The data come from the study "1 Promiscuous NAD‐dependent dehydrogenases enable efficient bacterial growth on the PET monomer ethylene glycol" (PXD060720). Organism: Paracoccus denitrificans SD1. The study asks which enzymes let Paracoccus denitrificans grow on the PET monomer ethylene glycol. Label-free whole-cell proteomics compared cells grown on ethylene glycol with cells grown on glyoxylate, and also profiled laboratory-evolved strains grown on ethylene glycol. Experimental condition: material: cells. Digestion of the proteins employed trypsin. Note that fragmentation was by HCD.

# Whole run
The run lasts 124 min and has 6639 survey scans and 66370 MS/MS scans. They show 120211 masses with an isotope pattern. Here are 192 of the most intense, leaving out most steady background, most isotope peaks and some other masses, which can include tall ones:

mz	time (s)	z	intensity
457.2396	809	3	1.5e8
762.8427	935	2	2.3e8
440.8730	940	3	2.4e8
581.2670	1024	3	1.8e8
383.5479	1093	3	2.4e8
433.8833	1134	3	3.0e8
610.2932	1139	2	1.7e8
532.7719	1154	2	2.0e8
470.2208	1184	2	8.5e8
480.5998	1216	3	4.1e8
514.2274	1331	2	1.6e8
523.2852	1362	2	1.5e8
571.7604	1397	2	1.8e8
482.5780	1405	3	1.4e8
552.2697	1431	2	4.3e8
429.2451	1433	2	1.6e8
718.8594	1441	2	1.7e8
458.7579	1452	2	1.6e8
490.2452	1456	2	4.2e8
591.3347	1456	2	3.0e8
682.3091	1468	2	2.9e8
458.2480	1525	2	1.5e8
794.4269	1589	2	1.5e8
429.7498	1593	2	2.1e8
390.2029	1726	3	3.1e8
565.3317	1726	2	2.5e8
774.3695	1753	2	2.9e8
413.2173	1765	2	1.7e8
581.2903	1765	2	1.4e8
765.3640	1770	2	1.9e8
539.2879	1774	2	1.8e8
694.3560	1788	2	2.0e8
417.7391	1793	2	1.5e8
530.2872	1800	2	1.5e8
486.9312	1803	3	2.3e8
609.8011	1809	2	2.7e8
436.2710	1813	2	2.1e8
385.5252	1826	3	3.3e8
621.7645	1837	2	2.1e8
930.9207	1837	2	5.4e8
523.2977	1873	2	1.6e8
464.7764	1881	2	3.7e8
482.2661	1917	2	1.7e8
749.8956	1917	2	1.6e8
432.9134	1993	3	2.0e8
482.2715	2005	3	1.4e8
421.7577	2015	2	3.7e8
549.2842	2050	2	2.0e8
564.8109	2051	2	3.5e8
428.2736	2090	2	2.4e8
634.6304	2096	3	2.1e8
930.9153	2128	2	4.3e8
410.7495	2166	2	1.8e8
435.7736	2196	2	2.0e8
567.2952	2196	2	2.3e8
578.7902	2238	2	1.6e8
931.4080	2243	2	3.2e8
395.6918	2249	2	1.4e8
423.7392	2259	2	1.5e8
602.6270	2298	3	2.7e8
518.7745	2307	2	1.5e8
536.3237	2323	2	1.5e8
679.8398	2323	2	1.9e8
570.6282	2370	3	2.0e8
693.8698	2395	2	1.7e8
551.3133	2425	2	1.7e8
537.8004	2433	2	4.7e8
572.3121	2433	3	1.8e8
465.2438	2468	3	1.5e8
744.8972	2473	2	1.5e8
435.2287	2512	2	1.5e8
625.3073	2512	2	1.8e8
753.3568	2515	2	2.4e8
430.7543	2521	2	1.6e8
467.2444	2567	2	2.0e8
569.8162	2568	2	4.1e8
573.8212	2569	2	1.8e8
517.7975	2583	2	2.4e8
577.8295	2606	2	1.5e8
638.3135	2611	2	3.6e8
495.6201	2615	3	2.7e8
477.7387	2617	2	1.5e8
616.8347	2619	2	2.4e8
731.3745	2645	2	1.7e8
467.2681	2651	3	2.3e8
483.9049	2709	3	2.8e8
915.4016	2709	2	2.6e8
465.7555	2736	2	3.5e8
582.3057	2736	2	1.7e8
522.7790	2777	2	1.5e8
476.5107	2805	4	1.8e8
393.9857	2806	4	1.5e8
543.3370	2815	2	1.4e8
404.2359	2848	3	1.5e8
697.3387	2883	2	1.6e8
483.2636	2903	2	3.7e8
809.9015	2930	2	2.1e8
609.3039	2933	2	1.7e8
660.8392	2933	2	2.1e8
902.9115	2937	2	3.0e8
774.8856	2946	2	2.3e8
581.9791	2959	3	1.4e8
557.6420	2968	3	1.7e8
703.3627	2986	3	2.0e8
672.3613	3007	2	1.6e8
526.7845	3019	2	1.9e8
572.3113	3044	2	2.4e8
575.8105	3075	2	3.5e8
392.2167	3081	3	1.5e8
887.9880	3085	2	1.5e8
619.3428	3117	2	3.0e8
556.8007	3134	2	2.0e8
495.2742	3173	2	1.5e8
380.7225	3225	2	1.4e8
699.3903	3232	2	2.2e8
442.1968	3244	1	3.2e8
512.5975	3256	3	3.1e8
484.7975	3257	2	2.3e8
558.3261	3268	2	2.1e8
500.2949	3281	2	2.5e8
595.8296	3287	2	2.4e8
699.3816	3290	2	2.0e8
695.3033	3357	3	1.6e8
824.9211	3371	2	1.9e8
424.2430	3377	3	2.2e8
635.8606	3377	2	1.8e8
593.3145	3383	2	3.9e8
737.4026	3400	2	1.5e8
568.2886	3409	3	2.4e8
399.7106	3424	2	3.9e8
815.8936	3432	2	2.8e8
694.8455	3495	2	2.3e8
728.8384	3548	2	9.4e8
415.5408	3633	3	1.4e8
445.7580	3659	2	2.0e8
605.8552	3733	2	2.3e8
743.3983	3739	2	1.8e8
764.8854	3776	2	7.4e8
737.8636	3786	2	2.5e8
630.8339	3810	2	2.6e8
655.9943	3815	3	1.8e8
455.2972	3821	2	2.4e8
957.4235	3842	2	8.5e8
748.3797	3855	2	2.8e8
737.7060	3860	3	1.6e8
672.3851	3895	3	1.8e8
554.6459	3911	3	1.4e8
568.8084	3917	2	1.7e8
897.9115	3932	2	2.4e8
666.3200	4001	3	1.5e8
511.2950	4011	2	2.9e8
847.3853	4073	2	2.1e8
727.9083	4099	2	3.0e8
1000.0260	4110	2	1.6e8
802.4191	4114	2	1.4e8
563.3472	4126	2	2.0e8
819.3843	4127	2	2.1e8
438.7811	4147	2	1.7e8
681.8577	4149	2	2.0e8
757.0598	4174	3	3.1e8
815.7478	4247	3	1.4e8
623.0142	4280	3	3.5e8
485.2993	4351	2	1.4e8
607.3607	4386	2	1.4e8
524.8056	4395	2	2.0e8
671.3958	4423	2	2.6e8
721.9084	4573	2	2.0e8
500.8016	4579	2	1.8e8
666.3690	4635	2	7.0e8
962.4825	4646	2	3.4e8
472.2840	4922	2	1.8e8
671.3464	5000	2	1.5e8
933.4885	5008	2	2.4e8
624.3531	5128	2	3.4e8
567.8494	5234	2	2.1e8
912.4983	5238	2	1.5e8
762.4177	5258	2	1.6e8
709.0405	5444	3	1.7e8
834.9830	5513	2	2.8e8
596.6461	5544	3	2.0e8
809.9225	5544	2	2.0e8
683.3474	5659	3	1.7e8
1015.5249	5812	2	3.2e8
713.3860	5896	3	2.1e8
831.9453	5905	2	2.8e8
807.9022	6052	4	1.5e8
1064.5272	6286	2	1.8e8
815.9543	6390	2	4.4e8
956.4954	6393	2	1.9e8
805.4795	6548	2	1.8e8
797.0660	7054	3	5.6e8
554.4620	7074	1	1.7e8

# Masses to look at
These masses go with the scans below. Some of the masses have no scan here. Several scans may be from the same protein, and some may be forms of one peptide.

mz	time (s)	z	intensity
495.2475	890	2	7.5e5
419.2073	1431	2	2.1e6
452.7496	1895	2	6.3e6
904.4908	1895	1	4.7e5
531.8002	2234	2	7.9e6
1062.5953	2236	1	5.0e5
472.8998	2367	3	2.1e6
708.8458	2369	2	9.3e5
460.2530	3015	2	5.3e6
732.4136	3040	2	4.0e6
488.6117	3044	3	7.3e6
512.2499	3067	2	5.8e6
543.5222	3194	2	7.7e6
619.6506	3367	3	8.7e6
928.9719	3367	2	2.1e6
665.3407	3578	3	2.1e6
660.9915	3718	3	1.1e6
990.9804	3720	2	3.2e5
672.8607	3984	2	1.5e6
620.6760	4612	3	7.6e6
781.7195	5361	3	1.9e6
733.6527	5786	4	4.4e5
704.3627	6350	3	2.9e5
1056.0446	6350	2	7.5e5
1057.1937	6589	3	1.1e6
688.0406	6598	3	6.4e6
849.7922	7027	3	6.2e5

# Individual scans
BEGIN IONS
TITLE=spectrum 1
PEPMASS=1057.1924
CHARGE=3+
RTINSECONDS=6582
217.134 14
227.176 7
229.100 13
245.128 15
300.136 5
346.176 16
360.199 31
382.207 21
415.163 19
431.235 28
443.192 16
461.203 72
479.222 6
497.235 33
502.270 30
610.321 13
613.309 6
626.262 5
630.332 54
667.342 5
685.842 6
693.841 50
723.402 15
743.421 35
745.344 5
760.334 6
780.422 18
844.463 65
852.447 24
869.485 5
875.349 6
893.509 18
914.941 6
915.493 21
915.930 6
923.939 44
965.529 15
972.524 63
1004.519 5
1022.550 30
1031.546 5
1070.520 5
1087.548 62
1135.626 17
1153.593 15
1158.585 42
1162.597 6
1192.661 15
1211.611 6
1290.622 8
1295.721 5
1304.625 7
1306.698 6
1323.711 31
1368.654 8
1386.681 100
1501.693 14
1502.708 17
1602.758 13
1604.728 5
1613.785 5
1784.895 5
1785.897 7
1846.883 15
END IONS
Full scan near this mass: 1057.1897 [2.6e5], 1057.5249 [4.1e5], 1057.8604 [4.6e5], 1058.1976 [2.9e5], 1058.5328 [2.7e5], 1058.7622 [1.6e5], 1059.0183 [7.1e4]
Ranking:
  GLPGAGVDIIELGMPFTDPMADGATIQAAGQR (prob. 0.99)
Protein: Tryptophan synthase alpha chain (trpA, A1AYV3)
Ions assigned: 360.199 -> y(3) | 431.235 -> y(4) | 502.270 -> y(5) | 630.332 -> y(6) | 743.421 -> y(7) | 844.463 -> y(8) | 915.493 -> y(9) | 972.524 -> y(10) | 1087.548 -> y(11) | 1158.585 -> y(12) | 1386.681 -> y(14) | 693.841 -> y(14)++ | 1501.693 -> y(15) | 1602.758 -> y(16) | 1846.883 -> y(18) | 923.939 -> y(18)++ | 667.342 -> b(8) | 780.422 -> b(9) | 893.509 -> b(10) | 1022.550 -> b(11) | 1135.626 -> b(12) | 1192.661 -> b(13) | 1323.711 -> b(14) | 613.309 -> y(6)-NH3 | 1070.520 -> y(11)-NH3 | 1368.654 -> y(14)-H2O | 914.941 -> y(18)-H2O++ | 217.134 -> int. PF-CO | 227.176 -> int. II | 229.100 -> int. MP | 245.128 -> int. PF | 300.136 -> int. PMA | 346.176 -> int. PFT | 382.207 -> int. PGAGV | 415.163 -> int. DPMA | 461.203 -> int. PFTD | 497.235 -> int. PGAGVD | 1502.708 -> y(15) M+1

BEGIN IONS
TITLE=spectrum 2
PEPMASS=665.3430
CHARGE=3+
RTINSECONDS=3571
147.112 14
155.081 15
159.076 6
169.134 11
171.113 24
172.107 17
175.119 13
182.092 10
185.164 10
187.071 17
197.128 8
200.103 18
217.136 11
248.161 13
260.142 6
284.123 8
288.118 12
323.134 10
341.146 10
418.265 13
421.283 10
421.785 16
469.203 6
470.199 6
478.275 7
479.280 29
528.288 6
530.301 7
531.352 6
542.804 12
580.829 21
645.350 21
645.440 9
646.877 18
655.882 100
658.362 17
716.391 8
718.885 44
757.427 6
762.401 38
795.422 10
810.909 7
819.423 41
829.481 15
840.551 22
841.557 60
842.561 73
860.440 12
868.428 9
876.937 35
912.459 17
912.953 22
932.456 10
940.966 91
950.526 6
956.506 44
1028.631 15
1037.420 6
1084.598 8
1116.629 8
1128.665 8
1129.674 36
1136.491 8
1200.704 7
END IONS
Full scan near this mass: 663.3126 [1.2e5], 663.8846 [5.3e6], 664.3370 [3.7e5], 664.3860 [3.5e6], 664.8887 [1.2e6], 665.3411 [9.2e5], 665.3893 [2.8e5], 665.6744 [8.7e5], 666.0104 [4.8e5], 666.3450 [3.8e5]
Ranking:
  IGADNSFESIYLRPANAR (prob. 0.99)
Protein: DUF1080 domain-containing protein (Pden_0210, A1AYI0)
Ions assigned: 175.119 -> y(1) | 528.288 -> y(5) | 580.829 -> y(10)++ | 645.350 -> y(11)++ | 718.885 -> y(12)++ | 762.401 -> y(13)++ | 819.423 -> y(14)++ | 876.937 -> y(15)++ | 912.459 -> y(16)++ | 940.966 -> y(17)++ | 171.113 -> b(2) | 810.909 -> y(14)-NH3++ | 868.428 -> y(15)-NH3++ | 932.456 -> y(17)-NH3++ | 912.953 -> y(16)++ M+1

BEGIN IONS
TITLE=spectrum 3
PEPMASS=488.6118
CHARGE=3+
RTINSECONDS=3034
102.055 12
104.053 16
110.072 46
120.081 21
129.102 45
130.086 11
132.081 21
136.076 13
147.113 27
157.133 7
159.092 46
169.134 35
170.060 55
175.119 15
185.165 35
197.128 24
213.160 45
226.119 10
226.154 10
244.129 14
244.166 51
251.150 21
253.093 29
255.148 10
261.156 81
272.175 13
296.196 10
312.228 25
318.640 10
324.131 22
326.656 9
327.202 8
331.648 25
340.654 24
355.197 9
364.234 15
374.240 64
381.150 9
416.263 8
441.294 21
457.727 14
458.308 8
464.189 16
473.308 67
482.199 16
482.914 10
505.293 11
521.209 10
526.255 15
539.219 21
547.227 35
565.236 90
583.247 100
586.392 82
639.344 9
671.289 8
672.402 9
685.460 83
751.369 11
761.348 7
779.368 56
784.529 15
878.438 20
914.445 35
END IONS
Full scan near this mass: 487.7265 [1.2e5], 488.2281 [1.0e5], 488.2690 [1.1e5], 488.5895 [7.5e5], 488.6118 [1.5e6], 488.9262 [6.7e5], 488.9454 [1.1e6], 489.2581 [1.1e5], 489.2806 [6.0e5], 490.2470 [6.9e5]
Ranking:
  DHAGTTPVVLVINK (prob. 0.99)
Protein: GTPase Era (era, A1AZ38)
Ions assigned: 147.113 -> y(1) | 261.156 -> y(2) | 374.240 -> y(3) | 473.308 -> y(4) | 586.392 -> y(5) | 685.460 -> y(6) | 784.529 -> y(7) | 441.294 -> y(8)++ | 253.093 -> b(2) | 324.131 -> b(3) | 381.150 -> b(4) | 482.199 -> b(5) | 583.247 -> b(6) | 340.654 -> b(7)++ | 779.368 -> b(8) | 878.438 -> b(9) | 129.102 -> y(1)-H2O | 130.086 -> y(1)-NH3 | 244.129 -> y(2)-NH3 | 464.189 -> b(5)-H2O | 565.236 -> b(6)-H2O | 331.648 -> b(7)-H2O++ | 751.369 -> a(8) | 169.134 -> int. PV-CO | 185.165 -> int. VL-CO | 197.128 -> int. PV | 213.160 -> int. VL | 296.196 -> int. PVV | 312.228 -> int. VVL | 327.202 -> int. VIN | 110.072 -> H immonium

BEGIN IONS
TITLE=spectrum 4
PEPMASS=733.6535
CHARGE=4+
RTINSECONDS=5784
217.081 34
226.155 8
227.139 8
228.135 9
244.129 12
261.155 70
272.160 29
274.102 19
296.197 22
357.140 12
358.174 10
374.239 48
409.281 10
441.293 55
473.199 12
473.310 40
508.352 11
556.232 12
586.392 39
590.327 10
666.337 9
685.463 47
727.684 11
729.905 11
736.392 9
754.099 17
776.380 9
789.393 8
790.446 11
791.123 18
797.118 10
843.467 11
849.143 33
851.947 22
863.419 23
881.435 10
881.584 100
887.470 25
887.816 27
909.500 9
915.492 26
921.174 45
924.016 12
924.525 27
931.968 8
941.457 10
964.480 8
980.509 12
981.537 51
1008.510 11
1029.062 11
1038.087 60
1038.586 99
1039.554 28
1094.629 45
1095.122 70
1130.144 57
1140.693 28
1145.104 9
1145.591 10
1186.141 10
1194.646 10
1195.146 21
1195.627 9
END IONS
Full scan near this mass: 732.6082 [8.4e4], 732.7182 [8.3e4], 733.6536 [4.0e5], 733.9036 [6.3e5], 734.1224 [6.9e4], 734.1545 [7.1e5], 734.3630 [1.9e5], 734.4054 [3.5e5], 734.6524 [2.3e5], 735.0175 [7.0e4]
Compared with scan 3, this peptide measures about 1467.77 Da heavier. The peaks in common include scan 3's y(2), y(3), y(4), y(5), y(6) and y(8)++.
Ranking:
  GLTDGTQAIIDNLRDHAGTTPVVLVINK (prob. 0.99)
Protein: GTPase Era (era, A1AZ38)
Ions assigned: 261.155 -> y(2) | 374.239 -> y(3) | 473.310 -> y(4) | 586.392 -> y(5) | 685.463 -> y(6) | 881.584 -> y(8) | 441.293 -> y(8)++ | 1140.693 -> y(11) | 924.016 -> y(17)++ | 981.537 -> y(18)++ | 1038.087 -> y(19)++ | 1094.629 -> y(20)++ | 1130.144 -> y(21)++ | 849.143 -> y(24)+++ | 887.470 -> y(25)+++ | 921.174 -> y(26)+++ | 272.160 -> b(3) | 244.129 -> y(2)-NH3 | 1029.062 -> y(19)-H2O++ | 217.081 -> int. TD | 228.135 -> int. NL | 274.102 -> int. TDG | 296.197 -> int. PVV | 358.174 -> int. GTQA | 409.281 -> int. PVVL | 508.352 -> int. PVVLV | 1038.586 -> y(19)++ M+1 | 1095.122 -> y(20)++ M+1

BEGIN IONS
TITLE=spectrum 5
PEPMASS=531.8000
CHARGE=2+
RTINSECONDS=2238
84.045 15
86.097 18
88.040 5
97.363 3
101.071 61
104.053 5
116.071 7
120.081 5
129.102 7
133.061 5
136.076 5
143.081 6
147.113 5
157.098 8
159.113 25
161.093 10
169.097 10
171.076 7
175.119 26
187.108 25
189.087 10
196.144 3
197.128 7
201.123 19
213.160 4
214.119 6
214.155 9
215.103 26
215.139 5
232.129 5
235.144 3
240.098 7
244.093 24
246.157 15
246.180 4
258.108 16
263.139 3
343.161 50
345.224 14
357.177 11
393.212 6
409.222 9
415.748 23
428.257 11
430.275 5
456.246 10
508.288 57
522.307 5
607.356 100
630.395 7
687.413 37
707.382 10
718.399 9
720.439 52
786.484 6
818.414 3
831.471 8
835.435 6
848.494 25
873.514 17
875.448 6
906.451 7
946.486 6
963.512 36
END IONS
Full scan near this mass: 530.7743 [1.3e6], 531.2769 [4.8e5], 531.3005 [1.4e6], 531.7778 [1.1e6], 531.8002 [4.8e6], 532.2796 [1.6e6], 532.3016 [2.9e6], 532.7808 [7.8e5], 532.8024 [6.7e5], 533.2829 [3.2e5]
Ranking:
  VDQIVYVAR (prob. 0.99)
Protein: GTPase Era (era, A1AZ38)
Ions assigned: 175.119 -> y(1) | 246.157 -> y(2) | 345.224 -> y(3) | 508.288 -> y(4) | 607.356 -> y(5) | 720.439 -> y(6) | 848.494 -> y(7) | 215.103 -> b(2) | 343.161 -> b(3) | 456.246 -> b(4) | 831.471 -> y(7)-NH3 | 187.108 -> a(2) | 213.160 -> int. IV | 235.144 -> int. VY-CO | 244.093 -> int. DQ | 263.139 -> int. VY | 357.177 -> int. DQI | 84.045 -> Q-NH3 immonium | 86.097 -> L/I immonium | 88.040 -> D immonium | 101.071 -> Q immonium | 136.076 -> Y immonium

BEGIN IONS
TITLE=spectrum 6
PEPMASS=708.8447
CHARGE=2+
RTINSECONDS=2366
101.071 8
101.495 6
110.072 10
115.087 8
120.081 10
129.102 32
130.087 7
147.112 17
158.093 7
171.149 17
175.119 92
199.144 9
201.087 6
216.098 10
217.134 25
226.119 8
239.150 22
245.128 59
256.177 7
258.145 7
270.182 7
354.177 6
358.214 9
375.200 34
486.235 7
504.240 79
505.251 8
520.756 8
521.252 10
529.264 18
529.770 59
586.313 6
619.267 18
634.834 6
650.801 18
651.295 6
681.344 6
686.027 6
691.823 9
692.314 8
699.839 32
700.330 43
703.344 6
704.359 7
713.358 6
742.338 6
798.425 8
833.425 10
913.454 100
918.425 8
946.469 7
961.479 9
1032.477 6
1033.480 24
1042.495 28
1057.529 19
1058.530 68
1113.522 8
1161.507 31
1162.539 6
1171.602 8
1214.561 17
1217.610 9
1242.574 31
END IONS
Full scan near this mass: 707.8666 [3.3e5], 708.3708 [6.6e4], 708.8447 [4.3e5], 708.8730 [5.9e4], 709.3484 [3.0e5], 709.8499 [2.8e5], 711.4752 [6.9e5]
Ranking:
  VRENWLDEAER (prob. 0.99)
Protein: GTPase Era (era, A1AZ38)
Ions assigned: 175.119 -> y(1) | 375.200 -> y(3) | 504.240 -> y(4) | 619.267 -> y(5) | 918.425 -> y(7) | 1032.477 -> y(8) | 1161.507 -> y(9) | 256.177 -> b(2) | 798.425 -> b(6) | 913.454 -> b(7) | 1042.495 -> b(8) | 1113.522 -> b(9) | 1242.574 -> b(10) | 158.093 -> y(1)-NH3 | 486.235 -> y(4)-H2O | 650.801 -> y(10)-NH3++ | 239.150 -> b(2)-NH3 | 699.839 -> precursor-H2O++ | 700.330 -> precursor-NH3++ | 201.087 -> int. EA

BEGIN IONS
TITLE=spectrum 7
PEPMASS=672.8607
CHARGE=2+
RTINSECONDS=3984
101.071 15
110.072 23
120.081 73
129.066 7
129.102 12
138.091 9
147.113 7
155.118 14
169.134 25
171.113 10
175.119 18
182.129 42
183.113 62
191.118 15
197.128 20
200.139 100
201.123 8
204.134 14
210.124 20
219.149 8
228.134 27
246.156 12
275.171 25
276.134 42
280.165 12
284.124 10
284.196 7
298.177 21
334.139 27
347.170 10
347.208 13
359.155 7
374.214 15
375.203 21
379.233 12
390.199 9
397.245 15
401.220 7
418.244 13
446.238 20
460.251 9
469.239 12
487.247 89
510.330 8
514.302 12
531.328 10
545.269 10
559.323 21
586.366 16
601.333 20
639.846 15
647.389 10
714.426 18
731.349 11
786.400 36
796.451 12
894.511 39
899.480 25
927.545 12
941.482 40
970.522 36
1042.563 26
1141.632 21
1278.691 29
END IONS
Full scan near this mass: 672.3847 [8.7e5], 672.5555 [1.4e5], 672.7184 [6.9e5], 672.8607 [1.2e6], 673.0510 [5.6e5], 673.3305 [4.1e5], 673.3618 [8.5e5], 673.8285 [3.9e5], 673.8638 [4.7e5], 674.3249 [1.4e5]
Ranking:
  AGFVALIGEPN(deam)AGK (prob. 0.99)
Protein: GTPase Era (era, A1AZ38)
Ions assigned: 147.113 -> y(1) | 204.134 -> y(2) | 275.171 -> y(3) | 390.199 -> y(4) | 487.247 -> y(5) | 786.400 -> y(8) | 899.480 -> y(9) | 970.522 -> y(10) | 129.066 -> b(2) | 276.134 -> b(3) | 375.203 -> b(4) | 446.238 -> b(5) | 559.323 -> b(6) | 129.102 -> y(1)-H2O | 101.071 -> a(2) | 347.208 -> a(4) | 418.244 -> a(5) | 531.328 -> a(6) | 284.124 -> int. GEP | 284.196 -> int. VAL | 120.081 -> F immonium

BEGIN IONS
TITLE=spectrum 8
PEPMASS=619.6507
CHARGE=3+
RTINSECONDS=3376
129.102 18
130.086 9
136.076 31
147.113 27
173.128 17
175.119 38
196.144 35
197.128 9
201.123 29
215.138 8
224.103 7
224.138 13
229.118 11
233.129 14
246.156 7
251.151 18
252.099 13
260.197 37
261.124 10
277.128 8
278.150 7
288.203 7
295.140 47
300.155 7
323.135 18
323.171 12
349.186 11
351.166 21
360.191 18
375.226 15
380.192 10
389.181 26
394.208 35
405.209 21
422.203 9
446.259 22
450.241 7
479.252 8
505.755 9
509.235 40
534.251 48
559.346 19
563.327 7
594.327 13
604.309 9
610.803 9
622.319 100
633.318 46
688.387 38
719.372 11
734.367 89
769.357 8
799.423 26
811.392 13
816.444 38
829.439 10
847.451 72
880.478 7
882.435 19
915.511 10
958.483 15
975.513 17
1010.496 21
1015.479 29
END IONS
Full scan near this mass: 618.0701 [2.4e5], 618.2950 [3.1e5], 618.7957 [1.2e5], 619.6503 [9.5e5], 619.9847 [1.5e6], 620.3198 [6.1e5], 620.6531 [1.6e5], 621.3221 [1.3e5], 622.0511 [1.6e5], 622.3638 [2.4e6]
Ranking:
  LHEEIPYQLTVETER (prob. 0.99)
Protein: GTPase Era (era, A1AZ38)
Ions assigned: 175.119 -> y(1) | 405.209 -> y(3) | 534.251 -> y(4) | 633.318 -> y(5) | 734.367 -> y(6) | 847.451 -> y(7) | 975.513 -> y(8) | 251.151 -> b(2) | 380.192 -> b(3) | 509.235 -> b(4) | 622.319 -> b(5) | 719.372 -> b(6) | 360.191 -> b(6)++ | 882.435 -> b(7) | 1010.496 -> b(8) | 505.755 -> b(8)++ | 829.439 -> y(7)-H2O | 958.483 -> y(8)-NH3 | 479.252 -> y(8)-H2O++ | 604.309 -> b(5)-H2O | 594.327 -> a(5) | 173.128 -> int. TV-CO | 197.128 -> int. LT-H2O | 201.123 -> int. TV | 215.138 -> int. LT | 229.118 -> int. VE | 233.129 -> int. PY-CO | 261.124 -> int. PY | 389.181 -> int. PYQ | 136.076 -> Y immonium

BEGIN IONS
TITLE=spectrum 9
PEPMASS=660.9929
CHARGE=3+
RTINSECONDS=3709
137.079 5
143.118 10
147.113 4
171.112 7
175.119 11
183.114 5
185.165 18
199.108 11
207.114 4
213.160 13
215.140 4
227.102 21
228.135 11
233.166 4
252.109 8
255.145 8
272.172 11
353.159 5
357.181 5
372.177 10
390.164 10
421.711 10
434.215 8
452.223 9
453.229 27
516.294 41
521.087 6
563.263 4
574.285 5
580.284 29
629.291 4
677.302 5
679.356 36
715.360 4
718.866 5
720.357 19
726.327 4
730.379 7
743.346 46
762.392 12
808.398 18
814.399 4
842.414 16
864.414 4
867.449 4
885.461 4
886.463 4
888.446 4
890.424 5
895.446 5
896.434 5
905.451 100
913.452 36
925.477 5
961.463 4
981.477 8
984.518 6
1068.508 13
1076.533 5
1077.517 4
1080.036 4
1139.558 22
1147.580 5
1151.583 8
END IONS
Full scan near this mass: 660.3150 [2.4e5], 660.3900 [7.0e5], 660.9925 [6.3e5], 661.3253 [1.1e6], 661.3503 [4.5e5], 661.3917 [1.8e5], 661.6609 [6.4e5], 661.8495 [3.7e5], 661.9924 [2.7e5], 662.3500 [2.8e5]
Ranking:
  NHTVQYVAYPEYPFPR (prob. 0.99)
Protein: DUF1080 domain-containing protein (Pden_0210, A1AYI0)
Ions assigned: 175.119 -> y(1) | 272.172 -> y(2) | 516.294 -> y(4) | 679.356 -> y(5) | 808.398 -> y(6) | 905.451 -> y(7) | 453.229 -> y(7)++ | 1068.508 -> y(8) | 1139.558 -> y(9) | 252.109 -> b(2) | 353.159 -> b(3) | 452.223 -> b(4) | 580.284 -> b(5) | 743.346 -> b(6) | 372.177 -> b(6)++ | 842.414 -> b(7) | 421.711 -> b(7)++ | 913.452 -> b(8) | 255.145 -> y(2)-NH3 | 434.215 -> b(4)-H2O | 563.263 -> b(5)-NH3 | 726.327 -> b(6)-NH3 | 895.446 -> b(8)-H2O | 896.434 -> b(8)-NH3 | 885.461 -> a(8) | 143.118 -> int. VA-CO | 171.112 -> int. VA | 199.108 -> int. PE-CO | 227.102 -> int. PE | 228.135 -> int. VQ | 390.164 -> int. YPE | 886.463 -> a(8) M+1

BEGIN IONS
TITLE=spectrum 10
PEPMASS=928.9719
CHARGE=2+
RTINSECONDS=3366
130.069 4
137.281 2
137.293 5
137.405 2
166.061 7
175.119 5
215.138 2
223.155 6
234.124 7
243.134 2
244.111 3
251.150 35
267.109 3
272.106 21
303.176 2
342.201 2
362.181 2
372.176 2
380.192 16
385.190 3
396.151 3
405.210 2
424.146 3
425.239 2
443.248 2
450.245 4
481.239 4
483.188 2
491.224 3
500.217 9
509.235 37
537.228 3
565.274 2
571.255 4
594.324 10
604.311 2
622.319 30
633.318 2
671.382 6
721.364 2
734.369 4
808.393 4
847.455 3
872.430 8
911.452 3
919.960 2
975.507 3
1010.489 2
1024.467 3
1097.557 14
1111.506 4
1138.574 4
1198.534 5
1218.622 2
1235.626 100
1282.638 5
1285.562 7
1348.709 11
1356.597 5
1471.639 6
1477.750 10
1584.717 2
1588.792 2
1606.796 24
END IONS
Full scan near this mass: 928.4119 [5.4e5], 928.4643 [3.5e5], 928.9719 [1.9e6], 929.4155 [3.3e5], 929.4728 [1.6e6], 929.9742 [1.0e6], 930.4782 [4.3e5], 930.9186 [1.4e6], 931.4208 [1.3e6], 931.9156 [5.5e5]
Same neutral mass as scan 8, in a different charge state and at about the same time. Recurring here: that scan's b(5), b(8), y(1), y(3), y(5), y(6), y(7) and y(8).
Ranking:
  LHEEIPYQLTVETER (prob. 0.99)
Protein: GTPase Era (era, A1AZ38)
Ions assigned: 175.119 -> y(1) | 405.210 -> y(3) | 633.318 -> y(5) | 734.369 -> y(6) | 847.455 -> y(7) | 975.507 -> y(8) | 1138.574 -> y(9) | 1235.626 -> y(10) | 1348.709 -> y(11) | 1477.750 -> y(12) | 1606.796 -> y(13) | 872.430 -> y(14)++ | 251.150 -> b(2) | 380.192 -> b(3) | 509.235 -> b(4) | 622.319 -> b(5) | 1010.489 -> b(8) | 1588.792 -> y(13)-H2O | 362.181 -> b(3)-H2O | 491.224 -> b(4)-H2O | 604.311 -> b(5)-H2O | 223.155 -> a(2) | 481.239 -> a(4) | 594.324 -> a(5) | 919.960 -> precursor-H2O++ | 215.138 -> int. LT | 243.134 -> int. EI | 267.109 -> int. HE | 372.176 -> int. EEI | 396.151 -> int. HEE | 443.248 -> int. LTVE

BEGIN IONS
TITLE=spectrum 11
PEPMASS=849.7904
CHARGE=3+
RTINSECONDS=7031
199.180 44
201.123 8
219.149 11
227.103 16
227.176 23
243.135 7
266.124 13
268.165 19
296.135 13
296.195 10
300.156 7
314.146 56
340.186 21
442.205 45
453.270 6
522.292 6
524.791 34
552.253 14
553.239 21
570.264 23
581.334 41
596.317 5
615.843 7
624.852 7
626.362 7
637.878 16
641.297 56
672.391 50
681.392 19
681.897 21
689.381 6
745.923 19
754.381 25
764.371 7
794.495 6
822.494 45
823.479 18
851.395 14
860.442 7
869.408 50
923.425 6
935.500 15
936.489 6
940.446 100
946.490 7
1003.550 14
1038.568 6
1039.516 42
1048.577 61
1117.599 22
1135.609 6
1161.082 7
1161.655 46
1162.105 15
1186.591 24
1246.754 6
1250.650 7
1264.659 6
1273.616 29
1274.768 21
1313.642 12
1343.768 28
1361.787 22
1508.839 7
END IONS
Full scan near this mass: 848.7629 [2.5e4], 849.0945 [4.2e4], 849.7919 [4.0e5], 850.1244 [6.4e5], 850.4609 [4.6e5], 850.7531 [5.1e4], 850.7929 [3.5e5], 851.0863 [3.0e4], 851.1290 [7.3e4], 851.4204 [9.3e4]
Ranking:
  LIGEGRPVPEILSFVADLAQGAHSA (prob. 0.99)
Protein: Tryptophan synthase alpha chain (trpA, A1AYV3)
Ions assigned: 314.146 -> y(3) | 442.205 -> y(5) | 570.264 -> y(6) | 641.297 -> y(7) | 754.381 -> y(8) | 869.408 -> y(9) | 940.446 -> y(10) | 1039.516 -> y(11) | 1186.591 -> y(12) | 1273.616 -> y(13) | 1161.082 -> y(23)++ | 227.176 -> b(2) | 626.362 -> b(6) | 822.494 -> b(8) | 1048.577 -> b(10) | 524.791 -> b(10)++ | 1161.655 -> b(11) | 581.334 -> b(11)++ | 637.878 -> b(12)++ | 1361.787 -> b(13) | 681.392 -> b(13)++ | 1508.839 -> b(14) | 1117.599 -> b(22)++ | 296.135 -> y(3)-H2O | 552.253 -> y(6)-H2O | 553.239 -> y(6)-NH3 | 851.395 -> y(9)-H2O | 923.425 -> y(10)-NH3 | 1343.768 -> b(13)-H2O | 672.391 -> b(13)-H2O++ | 745.923 -> b(14)-H2O++ | 199.180 -> a(2) | 201.123 -> int. LS | 227.103 -> int. PE | 243.135 -> int. EI | 266.124 -> int. GAH | 300.156 -> int. IGE | 340.186 -> int. PEI | 453.270 -> int. PEIL | 681.897 -> b(13)++ M+1

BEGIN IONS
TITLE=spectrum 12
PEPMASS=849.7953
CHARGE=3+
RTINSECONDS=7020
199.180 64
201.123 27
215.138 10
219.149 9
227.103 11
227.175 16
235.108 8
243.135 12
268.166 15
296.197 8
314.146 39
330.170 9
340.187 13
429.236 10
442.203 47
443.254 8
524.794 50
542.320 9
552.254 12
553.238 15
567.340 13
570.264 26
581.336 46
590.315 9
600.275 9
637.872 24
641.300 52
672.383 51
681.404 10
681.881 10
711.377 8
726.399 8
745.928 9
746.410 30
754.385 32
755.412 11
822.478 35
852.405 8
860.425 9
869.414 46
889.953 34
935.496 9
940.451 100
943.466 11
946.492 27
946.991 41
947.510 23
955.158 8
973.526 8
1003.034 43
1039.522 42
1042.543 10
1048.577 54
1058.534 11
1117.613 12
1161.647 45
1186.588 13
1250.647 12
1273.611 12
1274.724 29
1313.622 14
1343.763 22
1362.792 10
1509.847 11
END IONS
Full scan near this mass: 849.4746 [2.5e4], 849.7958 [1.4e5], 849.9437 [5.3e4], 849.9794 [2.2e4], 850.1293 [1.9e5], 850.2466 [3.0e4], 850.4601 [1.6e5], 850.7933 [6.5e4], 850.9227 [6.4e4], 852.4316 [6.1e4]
Same precursor as scan 11 and at about the same time. Shared peaks include scan 11's y(6), y(7), y(8), y(9), y(10), y(11), y(12) and y(13).
Ranking:
  LIGEGRPVPEILSFVADLAQGAHSA (prob. 0.90)
Protein: Tryptophan synthase alpha chain (trpA, A1AYV3)
Ions assigned: 314.146 -> y(3) | 442.203 -> y(5) | 570.264 -> y(6) | 641.300 -> y(7) | 754.385 -> y(8) | 869.414 -> y(9) | 940.451 -> y(10) | 1039.522 -> y(11) | 1186.588 -> y(12) | 1273.611 -> y(13) | 227.175 -> b(2) | 822.478 -> b(8) | 1048.577 -> b(10) | 524.794 -> b(10)++ | 1161.647 -> b(11) | 581.336 -> b(11)++ | 637.872 -> b(12)++ | 681.404 -> b(13)++ | 1117.613 -> b(22)++ | 552.254 -> y(6)-H2O | 553.238 -> y(6)-NH3 | 1343.763 -> b(13)-H2O | 672.383 -> b(13)-H2O++ | 745.928 -> b(14)-H2O++ | 746.410 -> b(14)-NH3++ | 199.180 -> a(2) | 201.123 -> int. LS | 215.138 -> int. EI-CO | 227.103 -> int. PE | 235.108 -> int. SF | 243.135 -> int. EI | 340.187 -> int. PEI | 443.254 -> int. EILS

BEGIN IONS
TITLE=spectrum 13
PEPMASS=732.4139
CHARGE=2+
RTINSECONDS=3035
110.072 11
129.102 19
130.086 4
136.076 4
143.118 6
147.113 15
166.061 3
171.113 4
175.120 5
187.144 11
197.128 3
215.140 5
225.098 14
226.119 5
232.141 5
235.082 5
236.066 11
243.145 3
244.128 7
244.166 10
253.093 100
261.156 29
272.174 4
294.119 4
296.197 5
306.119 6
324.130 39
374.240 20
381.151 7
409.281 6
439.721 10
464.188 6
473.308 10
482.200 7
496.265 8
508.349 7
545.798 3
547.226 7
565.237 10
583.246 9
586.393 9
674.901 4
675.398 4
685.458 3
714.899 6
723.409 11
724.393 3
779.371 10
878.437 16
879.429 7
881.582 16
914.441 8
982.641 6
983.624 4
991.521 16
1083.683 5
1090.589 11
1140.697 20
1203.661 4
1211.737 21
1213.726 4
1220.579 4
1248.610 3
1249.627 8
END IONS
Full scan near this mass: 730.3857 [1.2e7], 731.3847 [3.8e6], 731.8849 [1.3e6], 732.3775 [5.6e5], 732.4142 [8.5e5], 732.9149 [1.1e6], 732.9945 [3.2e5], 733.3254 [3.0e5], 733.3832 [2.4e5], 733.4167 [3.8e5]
The same neutral mass as scan 3, in a different charge state and at about the same time. Recurring here: that scan's b(8), b(9), y(1), y(2), y(3), y(4), y(5) and y(6).
Ranking:
  DHAGTTPVVLVINK (prob. 0.99)
Protein: GTPase Era (era, A1AZ38)
Ions assigned: 147.113 -> y(1) | 261.156 -> y(2) | 374.240 -> y(3) | 473.308 -> y(4) | 586.393 -> y(5) | 685.458 -> y(6) | 881.582 -> y(8) | 1083.683 -> y(10) | 1140.697 -> y(11) | 1211.737 -> y(12) | 674.901 -> y(13)++ | 253.093 -> b(2) | 324.130 -> b(3) | 381.151 -> b(4) | 482.200 -> b(5) | 583.246 -> b(6) | 779.371 -> b(8) | 878.437 -> b(9) | 439.721 -> b(9)++ | 991.521 -> b(10) | 496.265 -> b(10)++ | 1090.589 -> b(11) | 545.798 -> b(11)++ | 129.102 -> y(1)-H2O | 130.086 -> y(1)-NH3 | 243.145 -> y(2)-H2O | 244.128 -> y(2)-NH3 | 235.082 -> b(2)-H2O | 306.119 -> b(3)-H2O | 464.188 -> b(5)-H2O | 565.237 -> b(6)-H2O | 225.098 -> a(2) | 723.409 -> precursor-H2O++ | 197.128 -> int. PV | 296.197 -> int. PVV | 409.281 -> int. PVVL | 508.349 -> int. PVVLV | 110.072 -> H immonium | 675.398 -> y(13)++ M+1

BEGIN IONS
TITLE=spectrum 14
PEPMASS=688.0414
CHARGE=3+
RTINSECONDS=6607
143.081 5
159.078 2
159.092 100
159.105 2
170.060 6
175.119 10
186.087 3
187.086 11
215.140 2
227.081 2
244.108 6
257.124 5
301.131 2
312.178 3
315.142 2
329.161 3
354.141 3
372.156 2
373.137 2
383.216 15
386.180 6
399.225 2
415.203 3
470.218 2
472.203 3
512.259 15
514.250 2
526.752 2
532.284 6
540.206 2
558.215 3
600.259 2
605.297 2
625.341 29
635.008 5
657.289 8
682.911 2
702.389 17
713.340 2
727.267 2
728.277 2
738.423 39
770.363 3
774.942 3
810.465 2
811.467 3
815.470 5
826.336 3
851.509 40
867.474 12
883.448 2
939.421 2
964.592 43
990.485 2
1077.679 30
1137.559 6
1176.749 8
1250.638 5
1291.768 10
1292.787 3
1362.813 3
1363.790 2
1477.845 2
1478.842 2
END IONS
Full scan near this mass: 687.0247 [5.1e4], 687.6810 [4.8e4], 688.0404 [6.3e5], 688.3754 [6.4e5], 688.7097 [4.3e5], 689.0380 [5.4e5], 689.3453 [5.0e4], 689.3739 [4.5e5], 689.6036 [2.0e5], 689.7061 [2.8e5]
Ranking:
  AAWGGAADADVILLLIEAHR (prob. 0.99)
Protein: GTPase Era (era, A1AZ38)
Ions assigned: 175.119 -> y(1) | 312.178 -> y(2) | 383.216 -> y(3) | 512.259 -> y(4) | 625.341 -> y(5) | 738.423 -> y(6) | 851.509 -> y(7) | 964.592 -> y(8) | 1077.679 -> y(9) | 1176.749 -> y(10) | 1291.768 -> y(11) | 1362.813 -> y(12) | 1477.845 -> y(13) | 774.942 -> y(14)++ | 810.465 -> y(15)++ | 867.474 -> y(17)++ | 143.081 -> b(2) | 329.161 -> b(3) | 386.180 -> b(4) | 186.087 -> int. GGA | 244.108 -> int. WG | 257.124 -> int. GGAA | 373.137 -> int. ADAD | 399.225 -> int. ADVI | 159.092 -> W immonium | 1478.842 -> y(13) M+1
Apparently also in the isolation window: NWGHPELVGFLIGLSQAAR, 3+, precursor 689.04. Ions: 301.131 -> b(2) | 532.284 -> y(5) | 702.389 -> y(7) | 815.470 -> y(8) | 990.485 -> b(9) | 1250.638 -> b(11)

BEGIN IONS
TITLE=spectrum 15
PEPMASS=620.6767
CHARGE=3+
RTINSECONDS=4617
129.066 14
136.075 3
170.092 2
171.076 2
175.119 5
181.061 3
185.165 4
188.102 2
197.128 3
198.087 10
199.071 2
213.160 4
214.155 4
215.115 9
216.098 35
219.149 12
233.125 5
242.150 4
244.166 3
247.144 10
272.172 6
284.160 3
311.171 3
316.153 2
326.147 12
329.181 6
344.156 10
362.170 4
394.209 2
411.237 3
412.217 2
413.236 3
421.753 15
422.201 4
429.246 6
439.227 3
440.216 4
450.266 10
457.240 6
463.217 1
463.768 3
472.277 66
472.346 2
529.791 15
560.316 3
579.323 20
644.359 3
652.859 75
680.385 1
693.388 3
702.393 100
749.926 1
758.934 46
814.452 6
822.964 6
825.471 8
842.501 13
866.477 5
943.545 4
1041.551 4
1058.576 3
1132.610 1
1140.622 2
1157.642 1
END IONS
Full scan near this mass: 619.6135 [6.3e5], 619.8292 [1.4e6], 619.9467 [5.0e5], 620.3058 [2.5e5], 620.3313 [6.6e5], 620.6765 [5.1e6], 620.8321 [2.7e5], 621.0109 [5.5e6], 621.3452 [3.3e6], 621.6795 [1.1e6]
Ranking:
  GASQIVFVDTPGIFRPR (prob. 0.99)
Protein: GTPase Era (era, A1AZ38)
Ions assigned: 175.119 -> y(1) | 272.172 -> y(2) | 842.501 -> y(7) | 421.753 -> y(7)++ | 943.545 -> y(8) | 472.277 -> y(8)++ | 1058.576 -> y(9) | 529.791 -> y(9)++ | 1157.642 -> y(10) | 579.323 -> y(10)++ | 652.859 -> y(11)++ | 702.393 -> y(12)++ | 758.934 -> y(13)++ | 822.964 -> y(14)++ | 866.477 -> y(15)++ | 129.066 -> b(2) | 216.098 -> b(3) | 344.156 -> b(4) | 457.240 -> b(5) | 825.471 -> y(7)-NH3 | 413.236 -> y(7)-NH3++ | 463.768 -> y(8)-NH3++ | 1041.551 -> y(9)-NH3 | 1140.622 -> y(10)-NH3 | 693.388 -> y(12)-H2O++ | 749.926 -> y(13)-H2O++ | 814.452 -> y(14)-NH3++ | 198.087 -> b(3)-H2O | 326.147 -> b(4)-H2O | 439.227 -> b(5)-H2O | 440.216 -> b(5)-NH3 | 188.102 -> a(3) | 429.246 -> a(5) | 185.165 -> int. IV-CO | 213.160 -> int. IV | 214.155 -> int. QI-CO | 219.149 -> int. VF-CO | 242.150 -> int. QI | 247.144 -> int. VF | 311.171 -> int. SQI-H2O | 316.153 -> int. VDT | 329.181 -> int. SQI | 362.170 -> int. FVD | 463.217 -> int. FVDT

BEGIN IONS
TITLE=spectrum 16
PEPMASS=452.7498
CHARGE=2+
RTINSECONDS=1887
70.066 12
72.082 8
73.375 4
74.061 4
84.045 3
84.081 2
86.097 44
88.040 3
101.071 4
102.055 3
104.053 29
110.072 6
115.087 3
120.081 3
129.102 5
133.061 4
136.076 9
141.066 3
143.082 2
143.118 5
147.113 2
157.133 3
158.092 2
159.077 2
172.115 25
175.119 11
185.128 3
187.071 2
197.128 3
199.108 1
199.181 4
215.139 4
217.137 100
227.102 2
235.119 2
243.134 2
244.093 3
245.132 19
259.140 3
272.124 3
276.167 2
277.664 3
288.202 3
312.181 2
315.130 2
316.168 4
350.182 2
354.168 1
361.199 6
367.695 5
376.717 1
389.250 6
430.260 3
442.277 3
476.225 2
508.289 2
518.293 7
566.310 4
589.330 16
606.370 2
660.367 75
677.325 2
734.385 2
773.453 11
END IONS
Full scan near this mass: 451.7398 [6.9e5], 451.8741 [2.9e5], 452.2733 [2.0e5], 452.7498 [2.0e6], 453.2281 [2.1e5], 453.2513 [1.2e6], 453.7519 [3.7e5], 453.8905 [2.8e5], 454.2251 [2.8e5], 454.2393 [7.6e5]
Ranking:
  MIAAEITR (prob. 0.99)
Protein: GTPase Era (era, A1AZ38)
Ions assigned: 175.119 -> y(1) | 276.167 -> y(2) | 389.250 -> y(3) | 518.293 -> y(4) | 589.330 -> y(5) | 660.367 -> y(6) | 773.453 -> y(7) | 245.132 -> b(2) | 316.168 -> b(3) | 158.092 -> y(1)-NH3 | 259.140 -> y(2)-NH3 | 217.137 -> a(2) | 115.087 -> int. AA-CO | 143.082 -> int. AA | 157.133 -> int. IA-CO | 185.128 -> int. IA | 197.128 -> int. IT-H2O | 215.139 -> int. IT | 243.134 -> int. EI | 272.124 -> int. AAE | 74.061 -> T immonium | 84.045 -> E-H2O immonium | 86.097 -> L/I immonium | 102.055 -> E immonium | 104.053 -> M immonium

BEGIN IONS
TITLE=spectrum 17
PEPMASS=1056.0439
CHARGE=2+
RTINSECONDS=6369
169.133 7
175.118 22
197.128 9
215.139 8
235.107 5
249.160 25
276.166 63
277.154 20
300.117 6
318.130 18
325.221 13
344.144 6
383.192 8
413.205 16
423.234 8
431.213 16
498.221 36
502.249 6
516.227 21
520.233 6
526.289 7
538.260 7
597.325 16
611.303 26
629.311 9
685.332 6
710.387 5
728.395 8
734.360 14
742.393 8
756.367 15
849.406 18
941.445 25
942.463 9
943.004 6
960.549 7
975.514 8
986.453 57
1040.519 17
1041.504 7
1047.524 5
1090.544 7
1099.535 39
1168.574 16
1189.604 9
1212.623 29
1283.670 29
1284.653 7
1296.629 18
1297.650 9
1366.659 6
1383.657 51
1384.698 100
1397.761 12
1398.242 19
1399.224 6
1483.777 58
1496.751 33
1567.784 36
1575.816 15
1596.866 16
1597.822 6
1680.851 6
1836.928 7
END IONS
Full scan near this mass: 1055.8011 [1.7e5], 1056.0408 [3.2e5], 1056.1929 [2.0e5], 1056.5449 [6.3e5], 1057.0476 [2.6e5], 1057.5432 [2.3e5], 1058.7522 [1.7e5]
Ranking:
  SETLLALSQQVNAAFDFTR (prob. 0.99)
Protein: GTPase Era (era, A1AZ38)
Ions assigned: 175.118 -> y(1) | 276.166 -> y(2) | 423.234 -> y(3) | 538.260 -> y(4) | 685.332 -> y(5) | 756.367 -> y(6) | 941.445 -> y(8) | 1040.519 -> y(9) | 1168.574 -> y(10) | 1296.629 -> y(11) | 1383.657 -> y(12) | 1496.751 -> y(13) | 1567.784 -> y(14) | 318.130 -> b(3) | 431.213 -> b(4) | 300.117 -> b(3)-H2O | 413.205 -> b(4)-H2O | 526.289 -> b(5)-H2O | 597.325 -> b(6)-H2O | 1047.524 -> precursor-NH3++

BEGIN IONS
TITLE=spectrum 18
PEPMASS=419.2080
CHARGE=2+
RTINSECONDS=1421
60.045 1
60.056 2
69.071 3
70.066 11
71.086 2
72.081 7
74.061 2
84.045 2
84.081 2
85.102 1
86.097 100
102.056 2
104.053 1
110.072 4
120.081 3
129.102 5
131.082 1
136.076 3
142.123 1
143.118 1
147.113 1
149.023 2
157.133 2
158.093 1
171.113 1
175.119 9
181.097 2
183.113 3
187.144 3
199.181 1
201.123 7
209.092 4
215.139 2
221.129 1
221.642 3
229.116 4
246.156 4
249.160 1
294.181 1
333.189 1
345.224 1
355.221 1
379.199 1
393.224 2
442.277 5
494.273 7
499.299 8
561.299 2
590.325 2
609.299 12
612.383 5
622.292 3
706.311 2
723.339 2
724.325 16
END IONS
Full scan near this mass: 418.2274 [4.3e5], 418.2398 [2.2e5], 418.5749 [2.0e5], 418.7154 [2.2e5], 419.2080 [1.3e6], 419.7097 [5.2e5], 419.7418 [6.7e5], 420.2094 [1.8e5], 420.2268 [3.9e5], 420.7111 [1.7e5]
Ranking:
  IDDTFAR (prob. 0.99)
Protein: Tryptophan synthase alpha chain (trpA, A1AYV3)
Ions assigned: 175.119 -> y(1) | 246.156 -> y(2) | 393.224 -> y(3) | 494.273 -> y(4) | 609.299 -> y(5) | 724.325 -> y(6) | 229.116 -> b(2) | 158.093 -> y(1)-NH3 | 706.311 -> y(6)-H2O | 201.123 -> a(2) | 74.061 -> T immonium | 86.097 -> L/I immonium | 120.081 -> F immonium
Apparently also in the isolation window: EPLGPAVR, 2+, precursor 419.74. Ions: 345.224 -> y(3) | 442.277 -> y(4) | 499.299 -> y(5) | 612.383 -> y(6)

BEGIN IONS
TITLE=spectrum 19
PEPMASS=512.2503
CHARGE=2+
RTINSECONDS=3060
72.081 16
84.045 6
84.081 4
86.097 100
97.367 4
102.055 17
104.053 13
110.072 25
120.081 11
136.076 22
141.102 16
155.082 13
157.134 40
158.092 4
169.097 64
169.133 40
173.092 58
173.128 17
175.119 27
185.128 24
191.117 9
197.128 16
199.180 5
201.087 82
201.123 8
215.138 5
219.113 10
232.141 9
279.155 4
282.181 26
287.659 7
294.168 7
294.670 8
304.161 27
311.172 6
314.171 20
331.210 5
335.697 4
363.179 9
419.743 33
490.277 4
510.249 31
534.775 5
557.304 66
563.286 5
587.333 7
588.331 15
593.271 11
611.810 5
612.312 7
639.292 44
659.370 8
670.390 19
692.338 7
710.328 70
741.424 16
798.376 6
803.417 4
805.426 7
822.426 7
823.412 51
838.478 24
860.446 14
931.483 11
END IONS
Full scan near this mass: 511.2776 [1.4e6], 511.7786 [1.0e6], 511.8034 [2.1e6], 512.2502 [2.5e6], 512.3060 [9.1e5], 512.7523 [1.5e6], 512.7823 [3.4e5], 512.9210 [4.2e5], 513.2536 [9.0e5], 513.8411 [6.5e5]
Ranking:
  AELAEFMGR (prob. 0.99)
Protein: GTPase Era (era, A1AZ38)
Ions assigned: 175.119 -> y(1) | 232.141 -> y(2) | 363.179 -> y(3) | 510.249 -> y(4) | 639.292 -> y(5) | 710.328 -> y(6) | 823.412 -> y(7) | 201.087 -> b(2) | 314.171 -> b(3) | 158.092 -> y(1)-NH3 | 173.092 -> a(2) | 157.134 -> int. LA-CO | 185.128 -> int. LA | 84.045 -> E-H2O immonium | 86.097 -> L/I immonium | 102.055 -> E immonium | 104.053 -> M immonium | 120.081 -> F immonium

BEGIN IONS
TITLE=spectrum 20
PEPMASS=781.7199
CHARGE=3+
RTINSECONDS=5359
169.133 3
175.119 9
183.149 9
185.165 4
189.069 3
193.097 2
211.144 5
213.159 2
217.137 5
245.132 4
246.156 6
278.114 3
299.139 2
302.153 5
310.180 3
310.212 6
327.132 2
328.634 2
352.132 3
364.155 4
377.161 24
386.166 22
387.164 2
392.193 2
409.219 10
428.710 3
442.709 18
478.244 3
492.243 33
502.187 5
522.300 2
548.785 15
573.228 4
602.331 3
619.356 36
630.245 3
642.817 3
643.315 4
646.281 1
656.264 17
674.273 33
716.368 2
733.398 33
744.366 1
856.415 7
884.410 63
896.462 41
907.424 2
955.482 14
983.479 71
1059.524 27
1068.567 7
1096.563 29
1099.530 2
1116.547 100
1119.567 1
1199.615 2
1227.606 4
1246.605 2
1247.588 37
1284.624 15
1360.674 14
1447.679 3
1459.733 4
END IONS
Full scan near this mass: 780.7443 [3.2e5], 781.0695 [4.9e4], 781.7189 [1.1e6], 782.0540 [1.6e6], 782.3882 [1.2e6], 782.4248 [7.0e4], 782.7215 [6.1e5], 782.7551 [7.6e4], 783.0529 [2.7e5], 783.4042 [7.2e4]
Ranking:
  RDDDATPIVLMGYYNPIYAR (prob. 0.99)
Protein: Tryptophan synthase alpha chain (trpA, A1AYV3)
Ions assigned: 175.119 -> y(1) | 246.156 -> y(2) | 409.219 -> y(3) | 522.300 -> y(4) | 619.356 -> y(5) | 310.180 -> y(5)++ | 733.398 -> y(6) | 896.462 -> y(7) | 1059.524 -> y(8) | 1116.547 -> y(9) | 1247.588 -> y(10) | 1360.674 -> y(11) | 1459.733 -> y(12) | 387.164 -> b(3) | 502.187 -> b(4) | 573.228 -> b(5) | 674.273 -> b(6) | 386.166 -> b(7)++ | 884.410 -> b(8) | 442.709 -> b(8)++ | 983.479 -> b(9) | 492.243 -> b(9)++ | 1096.563 -> b(10) | 548.785 -> b(10)++ | 1227.606 -> b(11) | 1284.624 -> b(12) | 642.817 -> b(12)++ | 1447.679 -> b(13) | 392.193 -> y(3)-NH3 | 602.331 -> y(5)-NH3 | 716.368 -> y(6)-NH3 | 278.114 -> b(5)-H2O++ | 656.264 -> b(6)-H2O | 328.634 -> b(6)-H2O++ | 377.161 -> b(7)-H2O++ | 646.281 -> a(6) | 856.415 -> a(8) | 955.482 -> a(9) | 1068.567 -> a(10) | 1199.615 -> a(11) | 183.149 -> int. PI-CO | 185.165 -> int. IV-CO | 189.069 -> int. MG | 211.144 -> int. PI | 213.159 -> int. IV | 217.137 -> int. LM-CO | 245.132 -> int. LM | 299.139 -> int. YY-CO | 302.153 -> int. LMG | 310.212 -> int. PIV | 327.132 -> int. YY | 352.132 -> int. MGY | 643.315 -> b(12)++ M+1

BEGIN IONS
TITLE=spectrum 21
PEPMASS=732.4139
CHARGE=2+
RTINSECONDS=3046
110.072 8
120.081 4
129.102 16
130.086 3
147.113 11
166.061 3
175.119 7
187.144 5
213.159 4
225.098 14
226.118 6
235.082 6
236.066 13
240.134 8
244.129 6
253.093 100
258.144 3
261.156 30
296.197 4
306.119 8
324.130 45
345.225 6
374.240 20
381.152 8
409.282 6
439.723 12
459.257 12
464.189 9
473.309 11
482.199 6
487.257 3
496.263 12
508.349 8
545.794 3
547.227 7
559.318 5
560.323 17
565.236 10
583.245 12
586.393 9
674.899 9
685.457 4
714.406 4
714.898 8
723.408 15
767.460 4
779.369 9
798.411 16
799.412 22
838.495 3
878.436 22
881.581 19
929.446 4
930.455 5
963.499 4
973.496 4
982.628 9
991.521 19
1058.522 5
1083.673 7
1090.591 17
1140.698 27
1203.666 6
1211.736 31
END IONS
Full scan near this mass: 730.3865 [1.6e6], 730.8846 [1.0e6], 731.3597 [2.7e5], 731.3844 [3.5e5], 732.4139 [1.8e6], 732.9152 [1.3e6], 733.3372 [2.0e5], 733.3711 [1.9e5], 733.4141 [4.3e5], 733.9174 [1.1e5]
Same precursor as scan 13 and at about the same time. Shared peaks include that scan's y(4), y(5), y(6), y(8), y(10), y(11), y(12) and y(13)++.
Ranking:
  DHAGTTPVVLVINK (prob. 0.99)
Protein: GTPase Era (era, A1AZ38)
Ions assigned: 147.113 -> y(1) | 261.156 -> y(2) | 374.240 -> y(3) | 473.309 -> y(4) | 586.393 -> y(5) | 685.457 -> y(6) | 881.581 -> y(8) | 982.628 -> y(9) | 1083.673 -> y(10) | 1140.698 -> y(11) | 1211.736 -> y(12) | 674.899 -> y(13)++ | 253.093 -> b(2) | 324.130 -> b(3) | 381.152 -> b(4) | 482.199 -> b(5) | 583.245 -> b(6) | 779.369 -> b(8) | 878.436 -> b(9) | 439.723 -> b(9)++ | 991.521 -> b(10) | 496.263 -> b(10)++ | 1090.591 -> b(11) | 545.794 -> b(11)++ | 1203.666 -> b(12) | 129.102 -> y(1)-H2O | 130.086 -> y(1)-NH3 | 244.129 -> y(2)-NH3 | 235.082 -> b(2)-H2O | 306.119 -> b(3)-H2O | 464.189 -> b(5)-H2O | 565.236 -> b(6)-H2O | 487.257 -> b(10)-H2O++ | 225.098 -> a(2) | 723.408 -> precursor-H2O++ | 213.159 -> int. VL | 296.197 -> int. PVV | 409.282 -> int. PVVL | 508.349 -> int. PVVLV | 110.072 -> H immonium

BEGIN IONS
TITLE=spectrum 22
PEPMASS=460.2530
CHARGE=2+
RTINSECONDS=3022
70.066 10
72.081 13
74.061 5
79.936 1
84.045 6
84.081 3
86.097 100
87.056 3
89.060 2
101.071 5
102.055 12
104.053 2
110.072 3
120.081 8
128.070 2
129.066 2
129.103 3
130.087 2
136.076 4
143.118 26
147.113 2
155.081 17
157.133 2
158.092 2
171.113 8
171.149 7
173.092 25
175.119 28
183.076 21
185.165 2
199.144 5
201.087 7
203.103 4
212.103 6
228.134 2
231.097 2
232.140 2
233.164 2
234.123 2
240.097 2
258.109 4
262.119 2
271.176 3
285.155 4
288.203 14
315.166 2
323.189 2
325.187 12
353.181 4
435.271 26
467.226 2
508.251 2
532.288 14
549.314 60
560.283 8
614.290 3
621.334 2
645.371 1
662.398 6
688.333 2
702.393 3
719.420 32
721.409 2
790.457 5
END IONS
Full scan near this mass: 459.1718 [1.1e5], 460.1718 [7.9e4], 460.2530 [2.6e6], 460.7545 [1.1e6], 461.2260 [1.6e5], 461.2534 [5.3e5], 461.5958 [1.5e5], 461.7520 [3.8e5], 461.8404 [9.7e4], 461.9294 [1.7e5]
Ranking:
  EAGLNFIR (prob. 0.99)
Protein: Tryptophan synthase alpha chain (trpA, A1AYV3)
Ions assigned: 175.119 -> y(1) | 288.203 -> y(2) | 435.271 -> y(3) | 549.314 -> y(4) | 662.398 -> y(5) | 719.420 -> y(6) | 790.457 -> y(7) | 201.087 -> b(2) | 258.109 -> b(3) | 158.092 -> y(1)-NH3 | 271.176 -> y(2)-NH3 | 532.288 -> y(4)-NH3 | 645.371 -> y(5)-NH3 | 323.189 -> y(5)-NH3++ | 702.393 -> y(6)-NH3 | 183.076 -> b(2)-H2O | 240.097 -> b(3)-H2O | 353.181 -> b(4)-H2O | 467.226 -> b(5)-H2O | 614.290 -> b(6)-H2O | 102.055 -> a(1) | 173.092 -> a(2) | 101.071 -> int. AG-CO | 129.066 -> int. AG | 143.118 -> int. GL-CO | 171.113 -> int. GL | 228.134 -> int. LN | 234.123 -> int. NF-CO | 262.119 -> int. NF | 285.155 -> int. GLN | 84.045 -> E-H2O immonium | 86.097 -> L/I immonium | 87.056 -> N immonium | 120.081 -> F immonium

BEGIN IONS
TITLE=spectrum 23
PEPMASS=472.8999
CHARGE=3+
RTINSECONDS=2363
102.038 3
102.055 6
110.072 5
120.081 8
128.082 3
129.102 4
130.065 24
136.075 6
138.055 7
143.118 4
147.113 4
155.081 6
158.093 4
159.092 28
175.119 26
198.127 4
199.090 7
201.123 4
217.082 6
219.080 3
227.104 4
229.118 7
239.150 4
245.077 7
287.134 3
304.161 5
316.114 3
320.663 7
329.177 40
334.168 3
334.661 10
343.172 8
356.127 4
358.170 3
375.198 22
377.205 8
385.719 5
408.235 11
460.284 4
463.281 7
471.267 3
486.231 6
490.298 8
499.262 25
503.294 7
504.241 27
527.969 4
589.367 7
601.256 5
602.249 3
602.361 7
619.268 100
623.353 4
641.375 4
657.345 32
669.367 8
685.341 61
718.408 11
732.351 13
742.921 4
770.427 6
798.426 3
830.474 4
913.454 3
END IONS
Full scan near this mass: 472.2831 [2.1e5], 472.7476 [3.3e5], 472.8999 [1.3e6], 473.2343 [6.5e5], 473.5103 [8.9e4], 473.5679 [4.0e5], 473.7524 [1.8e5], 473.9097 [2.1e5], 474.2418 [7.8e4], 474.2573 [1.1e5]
Same neutral mass as scan 6, at another charge and at about the same time. The peaks in common include scan 6's b(6), b(7), y(1), y(3), y(4) and y(5).
Ranking:
  VRENWLDEAER (prob. 0.99)
Protein: GTPase Era (era, A1AZ38)
Ions assigned: 175.119 -> y(1) | 304.161 -> y(2) | 375.198 -> y(3) | 504.241 -> y(4) | 619.268 -> y(5) | 732.351 -> y(6) | 499.262 -> b(4) | 685.341 -> b(5) | 343.172 -> b(5)++ | 798.426 -> b(6) | 913.454 -> b(7) | 158.093 -> y(1)-NH3 | 287.134 -> y(2)-NH3 | 358.170 -> y(3)-NH3 | 486.231 -> y(4)-H2O | 601.256 -> y(5)-H2O | 239.150 -> b(2)-NH3 | 120.081 -> b(2)-NH3++ | 334.168 -> b(5)-H2O++ | 334.661 -> b(5)-NH3++ | 471.267 -> a(4) | 657.345 -> a(5) | 770.427 -> a(6) | 201.123 -> int. LD-CO | 217.082 -> int. DE-CO | 229.118 -> int. LD | 245.077 -> int. DE | 316.114 -> int. DEA | 102.055 -> E immonium | 159.092 -> W immonium

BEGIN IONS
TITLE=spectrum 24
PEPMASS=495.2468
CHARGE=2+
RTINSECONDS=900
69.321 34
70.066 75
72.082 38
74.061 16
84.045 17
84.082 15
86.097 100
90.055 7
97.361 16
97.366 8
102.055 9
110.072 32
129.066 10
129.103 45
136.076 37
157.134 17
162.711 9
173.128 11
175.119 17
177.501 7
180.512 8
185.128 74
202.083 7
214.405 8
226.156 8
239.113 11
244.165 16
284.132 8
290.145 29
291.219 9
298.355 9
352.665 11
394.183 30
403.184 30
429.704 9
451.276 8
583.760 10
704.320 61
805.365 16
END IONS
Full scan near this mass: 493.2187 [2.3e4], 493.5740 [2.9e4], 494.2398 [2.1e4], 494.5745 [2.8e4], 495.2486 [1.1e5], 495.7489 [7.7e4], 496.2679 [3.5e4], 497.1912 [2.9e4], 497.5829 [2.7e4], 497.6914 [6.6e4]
Ranking:
  LATPTTDDR (prob. 0.45)
  something else (prob. 0.55)
Protein: Tryptophan synthase alpha chain (trpA, A1AYV3), if the peptide is right
Ions assigned: 175.119 -> y(1) | 290.145 -> y(2) | 704.320 -> y(6) | 352.665 -> y(6)++ | 805.365 -> y(7) | 403.184 -> y(7)++ | 185.128 -> b(2) | 394.183 -> y(7)-H2O++ | 429.704 -> y(8)-H2O++ | 157.134 -> a(2) | 70.066 -> P immonium | 74.061 -> T immonium | 86.097 -> L/I immonium

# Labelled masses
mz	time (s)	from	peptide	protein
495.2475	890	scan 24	LATPTTDDR (only a guess)	trpA, if the peptide is right
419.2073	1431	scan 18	IDDTFAR	trpA
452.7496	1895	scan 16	MIAAEITR	era
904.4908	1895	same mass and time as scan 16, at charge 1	MIAAEITR	era
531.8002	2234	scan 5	VDQIVYVAR	era
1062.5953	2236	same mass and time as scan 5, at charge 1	VDQIVYVAR	era
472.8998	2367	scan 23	VRENWLDEAER	era
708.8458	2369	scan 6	VRENWLDEAER	era
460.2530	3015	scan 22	EAGLNFIR	trpA
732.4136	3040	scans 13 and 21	DHAGTTPVVLVINK	era
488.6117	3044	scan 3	DHAGTTPVVLVINK	era
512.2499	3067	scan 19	AELAEFMGR	era
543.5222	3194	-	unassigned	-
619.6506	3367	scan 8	LHEEIPYQLTVETER	era
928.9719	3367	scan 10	LHEEIPYQLTVETER	era
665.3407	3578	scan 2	IGADNSFESIYLRPANAR	DUF1080 domain-containing protein (A1AYI0)
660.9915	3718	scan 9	NHTVQYVAYPEYPFPR	DUF1080 domain-containing protein (A1AYI0)
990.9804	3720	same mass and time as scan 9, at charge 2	NHTVQYVAYPEYPFPR	DUF1080 domain-containing protein (A1AYI0)
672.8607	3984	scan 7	AGFVALIGEPN(deam)AGK	era
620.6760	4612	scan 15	GASQIVFVDTPGIFRPR	era
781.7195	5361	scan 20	RDDDATPIVLMGYYNPIYAR	trpA
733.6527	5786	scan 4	GLTDGTQAIIDNLRDHAGTTPVVLVINK	era
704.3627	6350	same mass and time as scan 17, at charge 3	SETLLALSQQVNAAFDFTR	era
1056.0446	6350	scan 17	SETLLALSQQVNAAFDFTR	era
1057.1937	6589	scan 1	GLPGAGVDIIELGMPFTDPMADGATIQAAGQR	trpA
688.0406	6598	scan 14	AAWGGAADADVILLLIEAHR	era
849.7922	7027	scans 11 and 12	LIGEGRPVPEILSFVADLAQGAHSA	trpA

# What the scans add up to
- Scans 1, 11, 12, 18, 20 and 22: 5 peptides of Tryptophan synthase alpha chain (trpA, A1AYV3). These scans cover residues 4-10, 39-70, 90-109, 147-154 and 241-265 of its 265 residues. Scan 24 may belong here too.
- Scans 2 and 9: 2 peptides of DUF1080 domain-containing protein (Pden_0210, A1AYI0). These scans cover residues 82-99 and 107-122 of its 202 residues.
- Scans 3, 4, 5, 6, 7, 8, 10, 13, 14, 15, 16, 17, 19, 21 and 23: 11 peptides of GTPase Era (era, A1AZ38). These scans cover residues 6-19, 52-68, 78-125, 131-149, 191-198, 205-219, 230-238, 262-270 and 280-290 of its 303 residues.